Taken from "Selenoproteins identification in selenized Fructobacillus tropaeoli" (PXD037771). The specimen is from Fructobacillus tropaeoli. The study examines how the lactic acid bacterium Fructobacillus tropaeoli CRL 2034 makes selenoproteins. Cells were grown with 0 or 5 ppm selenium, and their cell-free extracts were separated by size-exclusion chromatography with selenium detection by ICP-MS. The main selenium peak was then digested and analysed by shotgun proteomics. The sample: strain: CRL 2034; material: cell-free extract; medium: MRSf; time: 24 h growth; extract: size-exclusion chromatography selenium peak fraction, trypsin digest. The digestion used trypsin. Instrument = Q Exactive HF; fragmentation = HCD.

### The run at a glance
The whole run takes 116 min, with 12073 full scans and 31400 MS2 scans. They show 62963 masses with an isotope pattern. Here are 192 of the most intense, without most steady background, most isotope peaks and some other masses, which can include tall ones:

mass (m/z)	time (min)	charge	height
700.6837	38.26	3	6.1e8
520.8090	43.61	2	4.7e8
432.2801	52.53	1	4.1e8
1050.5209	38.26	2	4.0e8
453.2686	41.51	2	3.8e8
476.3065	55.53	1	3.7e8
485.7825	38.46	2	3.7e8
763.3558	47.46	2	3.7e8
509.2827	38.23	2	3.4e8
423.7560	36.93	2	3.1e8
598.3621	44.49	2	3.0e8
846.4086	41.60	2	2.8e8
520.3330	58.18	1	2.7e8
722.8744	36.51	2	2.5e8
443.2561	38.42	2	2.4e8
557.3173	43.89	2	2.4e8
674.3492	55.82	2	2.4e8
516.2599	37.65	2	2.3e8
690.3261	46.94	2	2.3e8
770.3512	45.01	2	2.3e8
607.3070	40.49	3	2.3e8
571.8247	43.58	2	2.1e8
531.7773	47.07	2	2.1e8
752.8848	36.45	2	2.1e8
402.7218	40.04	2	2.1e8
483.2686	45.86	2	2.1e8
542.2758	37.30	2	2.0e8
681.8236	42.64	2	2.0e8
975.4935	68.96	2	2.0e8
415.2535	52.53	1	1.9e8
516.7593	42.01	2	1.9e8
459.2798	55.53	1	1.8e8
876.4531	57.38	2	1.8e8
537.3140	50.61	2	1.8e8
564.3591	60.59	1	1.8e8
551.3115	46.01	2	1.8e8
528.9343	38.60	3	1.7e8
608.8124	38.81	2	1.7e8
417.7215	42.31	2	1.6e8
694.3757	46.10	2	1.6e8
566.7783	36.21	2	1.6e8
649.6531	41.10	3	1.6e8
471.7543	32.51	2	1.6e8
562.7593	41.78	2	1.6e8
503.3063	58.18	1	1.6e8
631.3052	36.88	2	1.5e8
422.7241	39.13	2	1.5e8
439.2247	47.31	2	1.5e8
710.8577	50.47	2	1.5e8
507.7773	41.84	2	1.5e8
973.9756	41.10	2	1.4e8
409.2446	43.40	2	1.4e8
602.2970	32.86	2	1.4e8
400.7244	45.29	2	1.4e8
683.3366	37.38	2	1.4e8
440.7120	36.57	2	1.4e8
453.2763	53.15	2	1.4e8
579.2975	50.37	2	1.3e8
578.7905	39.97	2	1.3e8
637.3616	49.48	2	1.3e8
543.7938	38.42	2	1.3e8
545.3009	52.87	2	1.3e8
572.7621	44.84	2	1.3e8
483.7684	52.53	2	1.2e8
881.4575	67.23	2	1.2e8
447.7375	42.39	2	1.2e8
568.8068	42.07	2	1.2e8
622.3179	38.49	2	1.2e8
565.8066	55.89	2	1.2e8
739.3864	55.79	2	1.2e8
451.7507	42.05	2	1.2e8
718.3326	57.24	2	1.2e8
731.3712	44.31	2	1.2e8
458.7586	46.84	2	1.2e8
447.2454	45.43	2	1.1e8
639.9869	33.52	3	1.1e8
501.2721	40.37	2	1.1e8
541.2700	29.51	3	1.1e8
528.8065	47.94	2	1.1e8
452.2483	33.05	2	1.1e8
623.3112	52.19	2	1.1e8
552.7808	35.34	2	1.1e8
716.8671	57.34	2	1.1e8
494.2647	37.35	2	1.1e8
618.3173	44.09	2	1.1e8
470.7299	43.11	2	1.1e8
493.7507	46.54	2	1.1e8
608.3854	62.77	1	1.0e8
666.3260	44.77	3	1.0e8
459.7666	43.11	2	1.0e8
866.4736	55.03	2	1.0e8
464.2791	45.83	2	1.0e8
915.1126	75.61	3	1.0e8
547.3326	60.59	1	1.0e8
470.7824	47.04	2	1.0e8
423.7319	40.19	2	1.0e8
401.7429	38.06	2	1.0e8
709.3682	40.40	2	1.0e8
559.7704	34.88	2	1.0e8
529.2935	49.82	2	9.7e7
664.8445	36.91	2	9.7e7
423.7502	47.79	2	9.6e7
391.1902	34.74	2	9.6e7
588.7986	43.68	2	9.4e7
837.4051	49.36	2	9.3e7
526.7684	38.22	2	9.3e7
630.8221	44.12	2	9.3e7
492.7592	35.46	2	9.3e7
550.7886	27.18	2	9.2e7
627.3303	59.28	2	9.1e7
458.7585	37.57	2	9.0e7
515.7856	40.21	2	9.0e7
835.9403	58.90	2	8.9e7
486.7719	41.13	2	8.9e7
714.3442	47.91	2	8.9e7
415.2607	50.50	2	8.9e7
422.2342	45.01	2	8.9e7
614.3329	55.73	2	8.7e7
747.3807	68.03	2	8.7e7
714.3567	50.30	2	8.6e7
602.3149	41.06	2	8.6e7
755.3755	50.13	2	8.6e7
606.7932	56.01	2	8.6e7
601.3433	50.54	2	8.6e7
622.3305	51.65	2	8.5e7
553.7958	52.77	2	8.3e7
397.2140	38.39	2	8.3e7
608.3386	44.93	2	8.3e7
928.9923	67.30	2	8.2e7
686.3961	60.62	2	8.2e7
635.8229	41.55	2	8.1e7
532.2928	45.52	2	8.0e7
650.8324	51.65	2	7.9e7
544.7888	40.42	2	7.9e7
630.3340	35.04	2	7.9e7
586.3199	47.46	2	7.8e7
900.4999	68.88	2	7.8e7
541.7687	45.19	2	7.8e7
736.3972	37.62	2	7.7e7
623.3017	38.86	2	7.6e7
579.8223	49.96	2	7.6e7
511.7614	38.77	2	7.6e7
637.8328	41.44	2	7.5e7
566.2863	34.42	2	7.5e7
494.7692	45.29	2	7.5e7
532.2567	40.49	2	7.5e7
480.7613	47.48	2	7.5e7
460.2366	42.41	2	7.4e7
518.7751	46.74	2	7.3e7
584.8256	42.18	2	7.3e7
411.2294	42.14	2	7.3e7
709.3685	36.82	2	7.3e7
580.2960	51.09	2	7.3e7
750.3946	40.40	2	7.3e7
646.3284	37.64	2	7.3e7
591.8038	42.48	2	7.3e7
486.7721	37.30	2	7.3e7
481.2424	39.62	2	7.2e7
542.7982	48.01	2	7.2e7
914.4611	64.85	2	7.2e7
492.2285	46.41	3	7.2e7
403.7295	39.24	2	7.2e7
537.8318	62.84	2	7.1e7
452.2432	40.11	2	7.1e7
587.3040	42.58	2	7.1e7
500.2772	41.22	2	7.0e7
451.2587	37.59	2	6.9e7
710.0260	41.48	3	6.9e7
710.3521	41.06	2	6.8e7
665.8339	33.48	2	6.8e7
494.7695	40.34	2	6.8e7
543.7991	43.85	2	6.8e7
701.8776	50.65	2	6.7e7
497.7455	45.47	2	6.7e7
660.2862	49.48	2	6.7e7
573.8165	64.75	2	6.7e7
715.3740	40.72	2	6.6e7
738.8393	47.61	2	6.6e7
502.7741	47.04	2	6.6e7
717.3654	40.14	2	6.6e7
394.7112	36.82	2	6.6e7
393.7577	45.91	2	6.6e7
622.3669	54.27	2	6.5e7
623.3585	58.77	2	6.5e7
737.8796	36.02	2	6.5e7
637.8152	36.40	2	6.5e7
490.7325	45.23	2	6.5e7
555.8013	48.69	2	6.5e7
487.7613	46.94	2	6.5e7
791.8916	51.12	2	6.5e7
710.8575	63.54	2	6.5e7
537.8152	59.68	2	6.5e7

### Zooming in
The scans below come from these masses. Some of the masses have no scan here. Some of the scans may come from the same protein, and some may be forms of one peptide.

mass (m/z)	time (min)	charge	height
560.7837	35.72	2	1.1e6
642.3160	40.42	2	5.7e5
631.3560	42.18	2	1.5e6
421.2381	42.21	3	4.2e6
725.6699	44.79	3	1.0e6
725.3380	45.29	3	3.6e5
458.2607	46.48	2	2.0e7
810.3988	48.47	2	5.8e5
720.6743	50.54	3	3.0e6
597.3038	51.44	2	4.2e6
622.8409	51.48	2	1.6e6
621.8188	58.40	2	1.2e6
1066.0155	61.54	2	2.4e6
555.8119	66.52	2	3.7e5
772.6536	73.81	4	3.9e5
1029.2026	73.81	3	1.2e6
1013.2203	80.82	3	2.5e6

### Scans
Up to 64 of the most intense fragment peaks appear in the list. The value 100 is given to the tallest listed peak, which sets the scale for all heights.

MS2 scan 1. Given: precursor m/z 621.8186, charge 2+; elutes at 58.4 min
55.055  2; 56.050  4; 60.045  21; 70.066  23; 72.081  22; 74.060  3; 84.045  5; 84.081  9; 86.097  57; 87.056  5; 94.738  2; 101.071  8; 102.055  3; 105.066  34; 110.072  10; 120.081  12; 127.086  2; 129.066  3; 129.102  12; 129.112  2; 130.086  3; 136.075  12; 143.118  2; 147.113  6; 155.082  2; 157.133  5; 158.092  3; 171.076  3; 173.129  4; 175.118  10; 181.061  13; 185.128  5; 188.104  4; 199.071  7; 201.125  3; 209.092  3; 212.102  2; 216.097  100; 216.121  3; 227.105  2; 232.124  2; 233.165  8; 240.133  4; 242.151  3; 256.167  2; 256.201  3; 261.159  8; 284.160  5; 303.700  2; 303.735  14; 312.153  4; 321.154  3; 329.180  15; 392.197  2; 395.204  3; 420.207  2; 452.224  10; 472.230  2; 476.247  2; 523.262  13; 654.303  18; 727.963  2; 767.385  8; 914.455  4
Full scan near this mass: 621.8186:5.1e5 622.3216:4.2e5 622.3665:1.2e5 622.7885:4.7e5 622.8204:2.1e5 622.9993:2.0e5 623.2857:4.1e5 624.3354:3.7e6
Annotated peaks: 175.118 y(1) +R; 395.204 y(3) +GY; 452.224 y(4) +G; 523.262 y(5) +A; 654.303 y(6) +M; 767.385 y(7) +L; 914.455 y(8) +F; 216.097 b(2) +SQ; 329.180 b(3) +I; 476.247 b(4) +F; 158.092 y(1)-NH3; 321.154 y(2)-NH3; 199.071 b(2)-NH3; 312.153 b(3)-NH3; 60.045 a(1); 188.104 a(2); 129.066 int(AG); 233.165 int(IF-CO); 242.151 int(QI); 261.159 int(IF); 392.197 int(FLM); 84.045 imm Q-NH3; 86.097 imm L/I; 101.071 imm Q; 120.081 imm F; 129.112 imm R; 136.075 imm Y
Matches:
1. SQIFLMAGGYR, 99%
Protein: Rhodanese-related sulfurtransferase (FTRO_0013790, A0A3F3H1D4)

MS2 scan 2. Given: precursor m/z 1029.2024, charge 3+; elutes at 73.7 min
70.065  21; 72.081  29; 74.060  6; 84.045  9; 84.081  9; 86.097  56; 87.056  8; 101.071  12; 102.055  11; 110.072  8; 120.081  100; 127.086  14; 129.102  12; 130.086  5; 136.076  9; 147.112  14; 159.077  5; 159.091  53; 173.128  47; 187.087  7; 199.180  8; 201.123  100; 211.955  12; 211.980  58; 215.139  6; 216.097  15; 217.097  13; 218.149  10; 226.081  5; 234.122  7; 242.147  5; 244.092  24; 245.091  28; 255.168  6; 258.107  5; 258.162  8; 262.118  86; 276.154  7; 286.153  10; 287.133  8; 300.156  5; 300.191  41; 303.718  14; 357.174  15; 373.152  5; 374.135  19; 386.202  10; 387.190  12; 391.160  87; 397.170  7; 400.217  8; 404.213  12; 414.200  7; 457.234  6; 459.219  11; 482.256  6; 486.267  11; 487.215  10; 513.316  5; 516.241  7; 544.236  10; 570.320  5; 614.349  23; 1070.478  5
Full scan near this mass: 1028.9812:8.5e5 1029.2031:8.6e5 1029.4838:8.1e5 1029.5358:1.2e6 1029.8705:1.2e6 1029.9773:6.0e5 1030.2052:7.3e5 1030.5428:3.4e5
Annotated peaks: 147.112 y(1) +K; 74.060 y(1) 2+; 276.154 y(2) +E; 404.213 y(3) +Q; 614.349 y(5) +PI; 262.118 b(2) +FN; 391.160 b(3) +E; 129.102 y(1)-H2O; 130.086 y(1)-NH3; 386.202 y(3)-H2O; 387.190 y(3)-NH3; 245.091 b(2)-NH3; 373.152 b(3)-H2O; 374.135 b(3)-NH3; 487.215 b(4)-NH3; 544.236 b(5)-NH3; 234.122 a(2); 173.128 int(LS-CO); 201.123 int(LS); 216.097 int(SQ); 226.081 int(NE-H2O); 242.147 int(LQ); 244.092 int(NE); 258.107 int(QE); 287.133 int(SQA); 300.156 int(ELG); 357.174 int(NEL); 400.217 int(LSQA); 414.200 int(NELG); 70.065 imm P; 72.081 imm V; 84.045 imm E-H2O; 84.081 imm K-NH3; 86.097 imm L/I; 87.056 imm N; 101.071 imm Q; 102.055 imm E; 110.072 imm H; 120.081 imm F; 136.076 imm Y
Matches:
1. FNELGLSQAILQSIEAHGYVEATPIQEK, 60%
2. another sequence or form, 40%
Protein: Superfamily II DNA and RNA helicase (SrmB) (R53137_KAKDMLNK_01056, A0ABN9YUM9), if the peptide is right

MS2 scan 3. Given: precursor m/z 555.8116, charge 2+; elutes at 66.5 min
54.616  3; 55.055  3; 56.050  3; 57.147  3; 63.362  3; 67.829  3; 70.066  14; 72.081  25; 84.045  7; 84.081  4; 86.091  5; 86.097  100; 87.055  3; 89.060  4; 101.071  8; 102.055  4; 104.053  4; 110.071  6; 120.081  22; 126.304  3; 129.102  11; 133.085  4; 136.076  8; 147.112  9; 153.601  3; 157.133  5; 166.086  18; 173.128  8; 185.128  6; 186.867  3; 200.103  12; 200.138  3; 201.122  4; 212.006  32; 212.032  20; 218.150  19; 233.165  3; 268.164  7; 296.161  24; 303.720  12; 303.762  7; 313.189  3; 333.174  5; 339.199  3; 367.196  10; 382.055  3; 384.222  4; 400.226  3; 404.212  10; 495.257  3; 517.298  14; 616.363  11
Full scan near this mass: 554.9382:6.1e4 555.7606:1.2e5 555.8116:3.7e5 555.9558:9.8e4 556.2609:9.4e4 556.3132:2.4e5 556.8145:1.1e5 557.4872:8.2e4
Annotated peaks: 147.112 y(1) +K; 218.150 y(2) +A; 333.174 y(3) +D; 404.212 y(4) +A; 517.298 y(5) +L; 616.363 y(6) +V; 296.161 b(3) +(pyro)-QAL; 367.196 b(4) +A; 495.257 b(5) +Q; 129.102 y(1)-H2O; 200.138 y(2)-H2O; 201.122 y(2)-NH3; 84.045 a(1); 268.164 a(3); 339.199 a(4); 157.133 int(AL-CO); 185.128 int(AL); 200.103 int(AQ); 384.222 int(ALAQ); 72.081 imm V; 84.081 imm K-NH3; 86.097 imm L/I; 101.071 imm Q
Matches:
1. (pyro)-QALAQVLADAK, 99%
Protein: Uncharacterized protein (FTRO_0012320, A0A3F3GYR3)

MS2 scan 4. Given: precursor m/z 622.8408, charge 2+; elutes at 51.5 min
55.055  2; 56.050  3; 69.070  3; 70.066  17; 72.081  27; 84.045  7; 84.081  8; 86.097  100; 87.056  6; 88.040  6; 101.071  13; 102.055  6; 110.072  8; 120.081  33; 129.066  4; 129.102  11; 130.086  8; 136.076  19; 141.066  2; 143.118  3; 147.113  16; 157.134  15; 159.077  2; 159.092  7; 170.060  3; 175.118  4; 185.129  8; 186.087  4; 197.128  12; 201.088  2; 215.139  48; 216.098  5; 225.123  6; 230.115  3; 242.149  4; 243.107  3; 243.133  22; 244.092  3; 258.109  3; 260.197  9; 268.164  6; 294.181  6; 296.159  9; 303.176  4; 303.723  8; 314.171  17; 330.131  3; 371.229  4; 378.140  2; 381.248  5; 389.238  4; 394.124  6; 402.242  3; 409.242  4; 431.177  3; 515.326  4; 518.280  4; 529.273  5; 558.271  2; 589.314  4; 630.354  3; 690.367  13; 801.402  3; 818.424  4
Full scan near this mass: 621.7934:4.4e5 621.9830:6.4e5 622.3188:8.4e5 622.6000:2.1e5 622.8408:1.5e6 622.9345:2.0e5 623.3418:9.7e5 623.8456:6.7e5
Annotated peaks: 147.113 y(1) +K; 260.197 y(2) +L; 389.238 y(3) +E; 518.280 y(4) +E; 589.314 y(5) +A; 690.367 y(6) +T; 818.424 y(7) +Q; 243.133 b(2) +EL; 314.171 b(3) +A; 129.102 y(1)-H2O; 130.086 y(1)-NH3; 371.229 y(3)-H2O; 801.402 y(7)-NH3; 225.123 b(2)-H2O; 296.159 b(3)-H2O; 409.242 b(4)-H2O; 102.055 a(1); 215.139 a(2); 157.134 int(LA-CO); 185.129 int(LA); 201.088 int(AE); 230.115 int(QT); 242.149 int(IQ); 330.131 int(AEE); 431.177 int(TAEE); 84.045 imm E-H2O; 84.081 imm K-NH3; 86.097 imm L/I; 101.071 imm Q
Matches:
1. ELAIQTAEELK, 99%
Protein: Superfamily II DNA and RNA helicase (SrmB) (R53137_KAKDMLNK_01056, A0ABN9YUM9)

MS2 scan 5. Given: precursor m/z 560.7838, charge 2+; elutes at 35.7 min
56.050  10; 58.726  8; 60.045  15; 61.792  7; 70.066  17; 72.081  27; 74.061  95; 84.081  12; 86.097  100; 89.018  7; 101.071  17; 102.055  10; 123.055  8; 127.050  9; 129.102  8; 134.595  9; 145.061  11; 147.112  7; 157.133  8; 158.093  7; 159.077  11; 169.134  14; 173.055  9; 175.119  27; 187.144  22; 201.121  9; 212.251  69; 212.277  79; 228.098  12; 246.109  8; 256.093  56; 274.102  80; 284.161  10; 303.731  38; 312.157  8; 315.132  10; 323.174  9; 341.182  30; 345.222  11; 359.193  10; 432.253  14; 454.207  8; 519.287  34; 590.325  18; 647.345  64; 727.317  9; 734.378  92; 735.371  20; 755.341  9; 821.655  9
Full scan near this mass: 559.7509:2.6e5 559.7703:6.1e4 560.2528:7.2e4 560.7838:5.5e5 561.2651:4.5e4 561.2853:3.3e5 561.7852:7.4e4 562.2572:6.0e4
Annotated peaks: 175.119 y(1) +R; 345.222 y(3) +VA; 432.253 y(4) +S; 519.287 y(5) +S; 590.325 y(6) +A; 647.345 y(7) +G; 734.378 y(8) +S; 173.055 b(2) +GD; 274.102 b(3) +T; 158.093 y(1)-NH3; 256.093 b(3)-H2O; 145.061 a(2); 246.109 a(3); 159.077 int(AS); 201.121 int(LS); 359.193 int(TLSG); 60.045 imm S; 72.081 imm V; 74.061 imm T; 86.097 imm L/I
Matches:
1. GDTLSGASSVAR, 99%
Protein: Rhodanese-related sulfurtransferase (FTRO_0013790, A0A3F3H1D4)

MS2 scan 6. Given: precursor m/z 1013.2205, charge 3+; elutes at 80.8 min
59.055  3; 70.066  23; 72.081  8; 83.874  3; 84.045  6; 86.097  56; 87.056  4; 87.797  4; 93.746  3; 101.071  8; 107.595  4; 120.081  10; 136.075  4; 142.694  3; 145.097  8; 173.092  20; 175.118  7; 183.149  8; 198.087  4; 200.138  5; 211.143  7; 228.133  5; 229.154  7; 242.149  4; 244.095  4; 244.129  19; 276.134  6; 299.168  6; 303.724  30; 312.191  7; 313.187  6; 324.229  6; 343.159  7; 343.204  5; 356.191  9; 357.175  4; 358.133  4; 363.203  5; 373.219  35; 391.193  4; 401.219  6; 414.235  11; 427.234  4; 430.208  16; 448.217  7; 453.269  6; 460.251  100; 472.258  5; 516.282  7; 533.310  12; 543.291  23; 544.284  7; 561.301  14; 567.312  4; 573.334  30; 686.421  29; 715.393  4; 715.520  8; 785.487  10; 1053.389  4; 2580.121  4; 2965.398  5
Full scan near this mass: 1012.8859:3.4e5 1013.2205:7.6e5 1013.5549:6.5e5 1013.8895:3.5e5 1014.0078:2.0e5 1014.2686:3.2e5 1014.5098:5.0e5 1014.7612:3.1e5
Annotated peaks: 175.118 y(1) +R; 373.219 y(3) +PT; 460.251 y(4) +S; 573.334 y(5) +I; 686.421 y(6) +I; 785.487 y(7) +V; 173.092 b(2) +TA; 244.129 b(3) +A; 391.193 b(4) +F; 448.217 b(5) +G; 561.301 b(6) +L; 356.191 y(3)-NH3; 430.208 b(5)-H2O; 543.291 b(6)-H2O; 145.097 a(2); 363.203 a(4); 533.310 a(6); 183.149 int(LP-CO); 200.138 int(NI-CO); 211.143 int(LP); 228.133 int(NI); 242.149 int(IQ); 276.134 int(AFG); 299.168 int(QAV); 313.187 int(IQA); 324.229 int(LPI); 343.159 int(NID); 357.175 int(LEN); 358.133 int(NDQ); 453.269 int(PILE); 567.312 int(PILEN); 70.066 imm P; 72.081 imm V; 84.045 imm E-H2O; 86.097 imm L/I; 87.056 imm N; 101.071 imm Q; 120.081 imm F
Matches:
1. TAAFGLPILENIDLNDQNIQAVIISPTR isolated at M+1, 85%
2. another sequence or form, 15%
Protein: Superfamily II DNA and RNA helicase (SrmB) (R53137_KAKDMLNK_01056, A0ABN9YUM9)

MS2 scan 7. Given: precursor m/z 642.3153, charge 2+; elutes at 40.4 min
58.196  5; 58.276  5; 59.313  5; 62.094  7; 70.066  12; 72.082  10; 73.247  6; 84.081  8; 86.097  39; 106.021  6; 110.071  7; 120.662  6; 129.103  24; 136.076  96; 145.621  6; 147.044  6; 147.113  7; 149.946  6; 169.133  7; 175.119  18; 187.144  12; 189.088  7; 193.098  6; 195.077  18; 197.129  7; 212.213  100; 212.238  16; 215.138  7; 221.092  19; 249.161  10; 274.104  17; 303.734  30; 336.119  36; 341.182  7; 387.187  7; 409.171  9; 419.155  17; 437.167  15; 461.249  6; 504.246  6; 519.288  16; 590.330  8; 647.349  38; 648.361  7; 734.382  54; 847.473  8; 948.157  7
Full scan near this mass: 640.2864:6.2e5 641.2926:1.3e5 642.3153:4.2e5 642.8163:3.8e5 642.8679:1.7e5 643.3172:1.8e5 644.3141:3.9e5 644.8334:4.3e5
Relative to scan 5, this peptide measures about 163.06 Da heavier. Recurring here: scan 5's y(1), y(5), y(6), y(7) and y(8). Shifted by that mass: scan 5's b(2) to 336.119 (b(3) here), b(3) to 437.167 (b(4) here).
Annotated peaks: 175.119 y(1) +R; 519.288 y(5); 590.330 y(6) +A; 647.349 y(7) +G; 734.382 y(8) +S; 847.473 y(9) +L; 221.092 b(2) +YG; 336.119 b(3) +D; 437.167 b(4) +T; 419.155 b(4)-H2O; 193.098 a(2); 409.171 a(4); 187.144 int(TL-CO); 197.129 int(TL-H2O); 215.138 int(TL); 274.104 int(GDT); 387.187 int(GDTL); 72.082 imm V; 86.097 imm L/I; 136.076 imm Y
Matches:
1. YGDTLSGASSVAR, 99%
Protein: Rhodanese-related sulfurtransferase (FTRO_0013790, A0A3F3H1D4)

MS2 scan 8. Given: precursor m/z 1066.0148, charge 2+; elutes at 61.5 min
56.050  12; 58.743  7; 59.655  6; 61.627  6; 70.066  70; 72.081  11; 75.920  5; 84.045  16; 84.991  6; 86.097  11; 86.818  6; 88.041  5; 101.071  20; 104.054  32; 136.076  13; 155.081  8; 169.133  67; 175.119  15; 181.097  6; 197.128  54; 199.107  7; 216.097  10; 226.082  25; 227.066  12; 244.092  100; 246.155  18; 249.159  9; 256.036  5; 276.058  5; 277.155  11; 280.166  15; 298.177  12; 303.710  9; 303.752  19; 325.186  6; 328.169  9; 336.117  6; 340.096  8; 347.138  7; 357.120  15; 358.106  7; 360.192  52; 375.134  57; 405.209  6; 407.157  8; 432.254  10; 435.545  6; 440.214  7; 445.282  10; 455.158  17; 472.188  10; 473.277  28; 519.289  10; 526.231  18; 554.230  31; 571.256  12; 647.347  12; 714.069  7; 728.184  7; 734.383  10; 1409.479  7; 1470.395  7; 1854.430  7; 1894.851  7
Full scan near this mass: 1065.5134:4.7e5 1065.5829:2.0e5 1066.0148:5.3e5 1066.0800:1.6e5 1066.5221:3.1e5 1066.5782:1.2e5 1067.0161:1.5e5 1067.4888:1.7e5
Annotated peaks: 175.119 y(1) +R; 246.155 y(2) +A; 432.254 y(4) +SV; 519.289 y(5) +S; 647.347 y(7) +GA; 734.383 y(8) +S; 244.092 b(2) +QD; 375.134 b(3) +M; 472.188 b(4) +P; 571.256 b(5) +V; 226.082 b(2)-H2O; 227.066 b(2)-NH3; 357.120 b(3)-H2O; 358.106 b(3)-NH3; 455.158 b(4)-NH3; 554.230 b(5)-NH3; 101.071 a(1); 216.097 a(2); 347.138 a(3); 169.133 int(PV-CO); 197.128 int(PV); 249.159 int(YL-CO); 277.155 int(YL); 328.169 int(MPV); 336.117 int(YGD); 360.192 int(PVY); 473.277 int(PVYL); 70.066 imm P; 72.081 imm V; 84.045 imm Q-NH3; 86.097 imm L/I; 88.041 imm D; 104.054 imm M; 136.076 imm Y
Matches:
1. QDMPVYLYGDTLSGASSVAR isolated at M+1, 99%
Protein: Rhodanese-related sulfurtransferase (FTRO_0013790, A0A3F3H1D4)

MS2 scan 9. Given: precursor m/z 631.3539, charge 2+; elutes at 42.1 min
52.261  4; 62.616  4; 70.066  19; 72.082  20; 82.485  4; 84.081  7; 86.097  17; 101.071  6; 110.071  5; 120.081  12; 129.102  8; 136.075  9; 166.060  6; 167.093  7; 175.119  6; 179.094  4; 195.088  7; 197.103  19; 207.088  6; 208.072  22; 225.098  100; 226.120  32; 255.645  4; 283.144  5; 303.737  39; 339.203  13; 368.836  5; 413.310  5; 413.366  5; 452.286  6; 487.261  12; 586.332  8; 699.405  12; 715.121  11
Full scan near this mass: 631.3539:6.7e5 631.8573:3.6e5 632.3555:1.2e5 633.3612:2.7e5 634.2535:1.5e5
Annotated peaks: 175.119 y(1) +R; 487.261 y(5); 586.332 y(6) +V; 225.098 b(2) +SH; 207.088 b(2)-H2O; 197.103 a(2); 226.120 int(PQ); 339.203 int(PQI); 452.286 int(PQIL); 70.066 imm P; 72.082 imm V; 86.097 imm L/I; 101.071 imm Q; 110.071 imm H
Matches:
1. SHPQILVGTPGR, 90%
Protein: Superfamily II DNA and RNA helicase (SrmB) (R53137_KAKDMLNK_01056, A0ABN9YUM9)

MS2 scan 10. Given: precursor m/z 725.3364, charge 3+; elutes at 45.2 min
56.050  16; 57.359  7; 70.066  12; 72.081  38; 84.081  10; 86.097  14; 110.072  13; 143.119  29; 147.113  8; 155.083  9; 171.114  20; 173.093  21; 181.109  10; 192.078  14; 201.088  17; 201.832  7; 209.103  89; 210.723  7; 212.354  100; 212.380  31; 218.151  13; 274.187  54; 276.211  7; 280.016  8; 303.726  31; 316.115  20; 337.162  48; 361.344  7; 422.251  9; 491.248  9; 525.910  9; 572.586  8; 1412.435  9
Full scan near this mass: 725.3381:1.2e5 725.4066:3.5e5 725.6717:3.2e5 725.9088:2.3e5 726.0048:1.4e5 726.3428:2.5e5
Annotated peaks: 274.187 y(2) +VR; 201.088 b(2) +AE; 316.115 b(3) +D; 173.093 a(2); 72.081 imm V; 86.097 imm L/I; 110.072 imm H
Matches:
1. AEDFM(ox)AQQAENHGQLVDVR, 30%
2. another sequence or form, 70%
Protein: Rhodanese-related sulfurtransferase (FTRO_0013790, A0A3F3H1D4), if the peptide is right

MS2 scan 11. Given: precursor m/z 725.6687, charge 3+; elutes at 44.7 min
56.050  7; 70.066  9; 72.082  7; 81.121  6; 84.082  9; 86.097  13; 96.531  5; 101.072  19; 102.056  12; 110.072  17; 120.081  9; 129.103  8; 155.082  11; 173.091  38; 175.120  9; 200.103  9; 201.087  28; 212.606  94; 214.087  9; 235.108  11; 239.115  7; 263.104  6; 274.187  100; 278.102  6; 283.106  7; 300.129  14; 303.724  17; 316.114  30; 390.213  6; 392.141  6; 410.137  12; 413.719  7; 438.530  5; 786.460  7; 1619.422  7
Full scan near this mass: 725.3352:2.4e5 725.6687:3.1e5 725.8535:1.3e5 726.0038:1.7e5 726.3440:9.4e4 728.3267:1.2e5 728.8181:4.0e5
Annotated peaks: 175.120 y(1) +R; 274.187 y(2) +V; 201.087 b(2) +AE; 316.114 b(3) +D; 173.091 a(2); 200.103 int(AQ); 235.108 int(DF-CO); 263.104 int(DF); 410.137 int(DFM(ox)); 72.082 imm V; 86.097 imm L/I; 101.072 imm Q; 102.056 imm E; 110.072 imm H; 120.081 imm F
Matches:
1. AEDFM(ox)AQQAENHGQLVDVR isolated at M+1, 75%
2. another sequence or form, 25%
Protein: Rhodanese-related sulfurtransferase (FTRO_0013790, A0A3F3H1D4), if the peptide is right

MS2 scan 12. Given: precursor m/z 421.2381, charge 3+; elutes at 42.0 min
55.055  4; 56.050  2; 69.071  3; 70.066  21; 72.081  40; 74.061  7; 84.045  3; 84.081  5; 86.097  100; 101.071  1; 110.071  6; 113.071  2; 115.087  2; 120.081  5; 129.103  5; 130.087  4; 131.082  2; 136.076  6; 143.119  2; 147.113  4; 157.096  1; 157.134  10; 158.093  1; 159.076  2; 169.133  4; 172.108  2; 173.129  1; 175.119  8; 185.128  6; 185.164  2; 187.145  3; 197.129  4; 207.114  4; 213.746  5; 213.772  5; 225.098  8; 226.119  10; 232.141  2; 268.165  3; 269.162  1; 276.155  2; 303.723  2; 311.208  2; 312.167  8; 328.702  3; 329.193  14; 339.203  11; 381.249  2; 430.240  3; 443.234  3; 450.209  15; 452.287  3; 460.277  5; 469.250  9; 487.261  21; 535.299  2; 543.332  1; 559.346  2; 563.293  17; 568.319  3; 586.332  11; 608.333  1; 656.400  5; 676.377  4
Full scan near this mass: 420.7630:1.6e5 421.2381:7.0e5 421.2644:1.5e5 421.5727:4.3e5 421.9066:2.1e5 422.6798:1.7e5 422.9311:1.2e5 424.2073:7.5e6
Same neutral mass as scan 9, in a different charge state and at about the same time. Shared peaks include scan 9's b(2), y(1), y(5) and y(6).
Annotated peaks: 175.119 y(1) +R; 232.141 y(2) +G; 329.193 y(3) +P; 430.240 y(4) +T; 487.261 y(5) +G; 586.332 y(6) +V; 225.098 b(2) +SH; 450.209 b(4) +PQ; 563.293 b(5) +I; 676.377 b(6) +L; 158.093 y(1)-NH3; 312.167 y(3)-NH3; 207.114 y(4)-NH3 2+; 469.250 y(5)-H2O; 568.319 y(6)-H2O; 535.299 a(5); 129.103 int(VG-CO); 131.082 int(GT-CO); 157.096 int(VG); 159.076 int(GT); 226.119 int(PQ); 339.203 int(PQI); 452.287 int(PQIL); 70.066 imm P; 72.081 imm V; 74.061 imm T; 84.045 imm Q-NH3; 86.097 imm L/I; 101.071 imm Q; 110.071 imm H
Matches:
1. SHPQILVGTPGR, 99%
Protein: Superfamily II DNA and RNA helicase (SrmB) (R53137_KAKDMLNK_01056, A0ABN9YUM9)

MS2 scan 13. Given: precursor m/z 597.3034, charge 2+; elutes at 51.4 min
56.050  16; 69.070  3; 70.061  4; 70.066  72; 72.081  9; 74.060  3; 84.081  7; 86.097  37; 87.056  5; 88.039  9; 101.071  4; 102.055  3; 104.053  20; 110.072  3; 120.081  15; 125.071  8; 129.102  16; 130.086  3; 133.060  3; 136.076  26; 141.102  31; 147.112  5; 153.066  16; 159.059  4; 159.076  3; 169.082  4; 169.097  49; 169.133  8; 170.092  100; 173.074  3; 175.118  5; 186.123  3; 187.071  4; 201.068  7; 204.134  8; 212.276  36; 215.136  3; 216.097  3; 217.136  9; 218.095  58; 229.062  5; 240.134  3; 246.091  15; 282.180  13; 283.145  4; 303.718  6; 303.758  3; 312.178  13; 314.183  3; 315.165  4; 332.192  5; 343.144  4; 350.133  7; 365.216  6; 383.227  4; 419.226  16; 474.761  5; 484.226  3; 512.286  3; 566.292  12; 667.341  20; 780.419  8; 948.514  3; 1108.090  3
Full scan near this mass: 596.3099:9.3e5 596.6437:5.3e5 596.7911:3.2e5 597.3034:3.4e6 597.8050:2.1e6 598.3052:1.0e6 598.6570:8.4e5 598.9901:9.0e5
Annotated peaks: 147.112 y(1) +K; 204.134 y(2) +G; 332.192 y(3) +Q; 419.226 y(4) +S; 566.292 y(5) +F; 667.341 y(6) +T; 780.419 y(7) +L; 948.514 y(9) +PA; 474.761 y(9) 2+; 246.091 b(2) +NM; 343.144 b(3) +P; 129.102 y(1)-H2O; 130.086 y(1)-NH3; 186.123 y(2)-H2O; 314.183 y(3)-H2O; 315.165 y(3)-NH3; 229.062 b(2)-NH3; 87.056 a(1); 218.095 a(2); 141.102 int(PA-CO); 169.097 int(PA); 215.136 int(LT); 216.097 int(SQ); 282.180 int(PAL); 383.227 int(PALT); 70.066 imm P; 74.060 imm T; 84.081 imm K-NH3; 86.097 imm L/I; 101.071 imm Q; 104.053 imm M; 120.081 imm F
Matches:
1. NMPALTFSQGK, 99%
Protein: Rhodanese-related sulfurtransferase (FTRO_0013790, A0A3F3H1D4)

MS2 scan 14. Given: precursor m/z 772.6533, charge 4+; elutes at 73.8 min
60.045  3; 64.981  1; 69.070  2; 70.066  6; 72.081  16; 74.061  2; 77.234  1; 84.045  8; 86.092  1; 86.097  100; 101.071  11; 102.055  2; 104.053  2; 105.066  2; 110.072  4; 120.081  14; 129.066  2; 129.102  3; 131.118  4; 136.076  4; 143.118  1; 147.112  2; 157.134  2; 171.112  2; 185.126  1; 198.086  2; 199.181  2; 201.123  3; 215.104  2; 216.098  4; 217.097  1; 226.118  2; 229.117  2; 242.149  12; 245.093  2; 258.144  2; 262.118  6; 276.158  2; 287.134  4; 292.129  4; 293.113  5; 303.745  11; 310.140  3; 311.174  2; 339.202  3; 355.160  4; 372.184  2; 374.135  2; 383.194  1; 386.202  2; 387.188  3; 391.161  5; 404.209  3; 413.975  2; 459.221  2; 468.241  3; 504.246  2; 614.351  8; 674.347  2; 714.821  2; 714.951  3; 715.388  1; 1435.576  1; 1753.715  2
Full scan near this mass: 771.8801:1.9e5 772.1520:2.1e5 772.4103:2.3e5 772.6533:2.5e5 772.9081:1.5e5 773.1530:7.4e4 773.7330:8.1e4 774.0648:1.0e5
Annotated peaks: 147.112 y(1) +K; 74.061 y(1) 2+; 276.158 y(2) +E; 404.209 y(3) +Q; 614.351 y(5) +PI; 715.388 y(6) +T; 262.118 b(2) +FN; 391.161 b(3) +E; 504.246 b(4) +L; 674.347 b(6) +GL; 129.102 y(1)-H2O; 258.144 y(2)-H2O; 386.202 y(3)-H2O; 387.188 y(3)-NH3; 245.093 b(2)-NH3; 374.135 b(3)-NH3; 143.118 int(LG-CO); 157.134 int(AI-CO); 171.112 int(LG); 185.126 int(AI); 198.086 int(SQ-H2O); 201.123 int(LS); 216.098 int(SQ); 229.117 int(VE); 242.149 int(LQ); 287.134 int(SQA); 339.202 int(PIQ); 468.241 int(PIQE); 60.045 imm S; 70.066 imm P; 72.081 imm V; 84.045 imm E-H2O; 86.097 imm L/I; 101.071 imm Q; 102.055 imm E; 110.072 imm H; 120.081 imm F; 136.076 imm Y
Matches:
1. FNELGLSQAILQSIEAHGYVEATPIQEK isolated at M+2, 90%
Protein: Superfamily II DNA and RNA helicase (SrmB) (R53137_KAKDMLNK_01056, A0ABN9YUM9)

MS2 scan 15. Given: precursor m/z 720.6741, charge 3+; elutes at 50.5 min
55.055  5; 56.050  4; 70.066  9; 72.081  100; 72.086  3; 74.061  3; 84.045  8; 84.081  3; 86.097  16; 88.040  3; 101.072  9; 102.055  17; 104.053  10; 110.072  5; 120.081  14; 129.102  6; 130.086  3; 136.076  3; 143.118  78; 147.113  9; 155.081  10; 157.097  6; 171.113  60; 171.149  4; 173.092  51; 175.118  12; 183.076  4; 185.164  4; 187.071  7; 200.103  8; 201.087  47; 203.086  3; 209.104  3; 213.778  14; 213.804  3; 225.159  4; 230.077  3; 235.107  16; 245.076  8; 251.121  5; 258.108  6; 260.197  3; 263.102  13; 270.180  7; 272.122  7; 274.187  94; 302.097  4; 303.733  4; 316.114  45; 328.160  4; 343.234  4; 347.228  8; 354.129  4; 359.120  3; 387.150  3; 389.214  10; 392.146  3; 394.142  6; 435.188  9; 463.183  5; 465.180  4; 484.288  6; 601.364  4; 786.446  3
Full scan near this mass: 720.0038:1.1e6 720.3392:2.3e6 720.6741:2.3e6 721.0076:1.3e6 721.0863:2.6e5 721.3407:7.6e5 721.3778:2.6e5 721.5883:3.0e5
Annotated peaks: 175.118 y(1) +R; 274.187 y(2) +V; 389.214 y(3) +D; 601.364 y(5) +LV; 786.446 y(7) +GQ; 201.087 b(2) +AE; 316.114 b(3) +D; 463.183 b(4) +F; 183.076 b(2)-H2O; 173.092 a(2); 435.188 a(4); 200.103 int(AQ); 203.086 int(MA); 235.107 int(DF-CO); 245.076 int(ED); 263.102 int(DF); 328.160 int(AQQ); 392.146 int(EDF); 394.142 int(DFM); 465.180 int(DFMA); 72.081 imm V; 84.045 imm E-H2O; 86.097 imm L/I; 88.040 imm D; 101.072 imm Q; 102.055 imm E; 104.053 imm M; 110.072 imm H; 120.081 imm F
Matches:
1. AEDFMAQQAENHGQLVDVR isolated at M+2, 75%
2. another sequence or form, 25%
Protein: Rhodanese-related sulfurtransferase (FTRO_0013790, A0A3F3H1D4), if the peptide is right

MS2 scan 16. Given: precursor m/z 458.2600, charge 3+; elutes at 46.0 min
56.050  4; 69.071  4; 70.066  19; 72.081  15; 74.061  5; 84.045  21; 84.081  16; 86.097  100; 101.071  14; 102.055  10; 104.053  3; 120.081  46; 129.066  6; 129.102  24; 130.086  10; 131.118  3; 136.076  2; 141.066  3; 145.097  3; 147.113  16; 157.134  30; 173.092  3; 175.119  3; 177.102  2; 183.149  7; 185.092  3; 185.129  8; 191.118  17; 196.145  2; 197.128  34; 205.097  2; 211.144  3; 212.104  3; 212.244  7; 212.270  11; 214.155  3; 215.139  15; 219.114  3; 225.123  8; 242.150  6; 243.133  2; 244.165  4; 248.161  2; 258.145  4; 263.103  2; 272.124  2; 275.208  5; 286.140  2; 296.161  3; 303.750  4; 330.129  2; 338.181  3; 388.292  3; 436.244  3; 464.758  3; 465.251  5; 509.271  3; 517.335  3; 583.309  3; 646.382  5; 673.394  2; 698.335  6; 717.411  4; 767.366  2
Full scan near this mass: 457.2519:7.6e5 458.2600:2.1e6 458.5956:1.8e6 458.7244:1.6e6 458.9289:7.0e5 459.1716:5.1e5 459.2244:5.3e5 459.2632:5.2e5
Against scan 4, the neutral mass is about 128.09 Da heavier. Recurring here: scan 4's b(2) and y(1). Moved by the same mass: scan 4's y(2) to 388.292 (y(3) here), y(3) to 517.335 (y(4) here), y(4) to 646.382 (y(5) here), y(5) to 717.411 (y(6) here).
Annotated peaks: 147.113 y(1) +K; 74.061 y(1) 2+; 275.208 y(2) +K; 388.292 y(3) +L; 517.335 y(4) +E; 646.382 y(5) +E; 717.411 y(6) +A; 243.133 b(2) +EL; 129.102 y(1)-H2O; 130.086 y(1)-NH3; 464.758 y(8)-H2O 2+; 465.251 y(8)-NH3 2+; 225.123 b(2)-H2O; 296.161 b(3)-H2O; 102.055 a(1); 215.139 a(2); 330.129 int(AEE); 84.045 imm E-H2O; 84.081 imm K-NH3; 86.097 imm L/I; 101.071 imm Q
Matches:
1. ELAIQTAEELKK, 99%
Protein: Superfamily II DNA and RNA helicase (SrmB) (R53137_KAKDMLNK_01056, A0ABN9YUM9)

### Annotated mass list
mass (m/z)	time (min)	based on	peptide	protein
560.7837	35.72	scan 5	GDTLSGASSVAR	Rhodanese-related sulfurtransferase (A0A3F3H1D4)
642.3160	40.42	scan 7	YGDTLSGASSVAR	Rhodanese-related sulfurtransferase (A0A3F3H1D4)
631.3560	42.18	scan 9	SHPQILVGTPGR	Superfamily II DNA and RNA helicase (SrmB) (A0ABN9YUM9)
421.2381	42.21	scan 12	SHPQILVGTPGR	Superfamily II DNA and RNA helicase (SrmB) (A0ABN9YUM9)
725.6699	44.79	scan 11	AEDFM(ox)AQQAENHGQLVDVR isolated at M+1 (uncertain)	Rhodanese-related sulfurtransferase (A0A3F3H1D4), if the peptide is right
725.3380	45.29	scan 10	AEDFM(ox)AQQAENHGQLVDVR (only a guess)	Rhodanese-related sulfurtransferase (A0A3F3H1D4), if the peptide is right
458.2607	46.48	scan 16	ELAIQTAEELKK	Superfamily II DNA and RNA helicase (SrmB) (A0ABN9YUM9)
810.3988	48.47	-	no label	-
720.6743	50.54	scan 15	AEDFMAQQAENHGQLVDVR isolated at M+2 (uncertain)	Rhodanese-related sulfurtransferase (A0A3F3H1D4), if the peptide is right
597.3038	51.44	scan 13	NMPALTFSQGK	Rhodanese-related sulfurtransferase (A0A3F3H1D4)
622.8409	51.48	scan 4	ELAIQTAEELK	Superfamily II DNA and RNA helicase (SrmB) (A0ABN9YUM9)
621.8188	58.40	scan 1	SQIFLMAGGYR	Rhodanese-related sulfurtransferase (A0A3F3H1D4)
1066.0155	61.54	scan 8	QDMPVYLYGDTLSGASSVAR isolated at M+1	Rhodanese-related sulfurtransferase (A0A3F3H1D4)
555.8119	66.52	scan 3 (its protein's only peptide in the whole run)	(pyro)-QALAQVLADAK	Uncharacterized protein (A0A3F3GYR3) (rests on one peptide)
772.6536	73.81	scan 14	FNELGLSQAILQSIEAHGYVEATPIQEK isolated at M+2	Superfamily II DNA and RNA helicase (SrmB) (A0ABN9YUM9)
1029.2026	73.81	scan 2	FNELGLSQAILQSIEAHGYVEATPIQEK (uncertain)	Superfamily II DNA and RNA helicase (SrmB) (A0ABN9YUM9), if the peptide is right
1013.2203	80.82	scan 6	TAAFGLPILENIDLNDQNIQAVIISPTR isolated at M+1	Superfamily II DNA and RNA helicase (SrmB) (A0ABN9YUM9)

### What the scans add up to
- Scans 1, 5, 7, 8 and 13: 5 peptides of Rhodanese-related sulfurtransferase (FTRO_0013790, A0A3F3H1D4). These scans cover residues 71-81, 86-105 and 115-125 of its 133 residues. Scans 10, 11 and 15 may belong here too.
- Scans 4, 6, 9, 12, 14 and 16: 5 peptides of Superfamily II DNA and RNA helicase (SrmB) (R53137_KAKDMLNK_01056, A0ABN9YUM9). These scans cover residues 3-30, 52-91 and 118-129 of its 520 residues. Scan 2 may belong here too.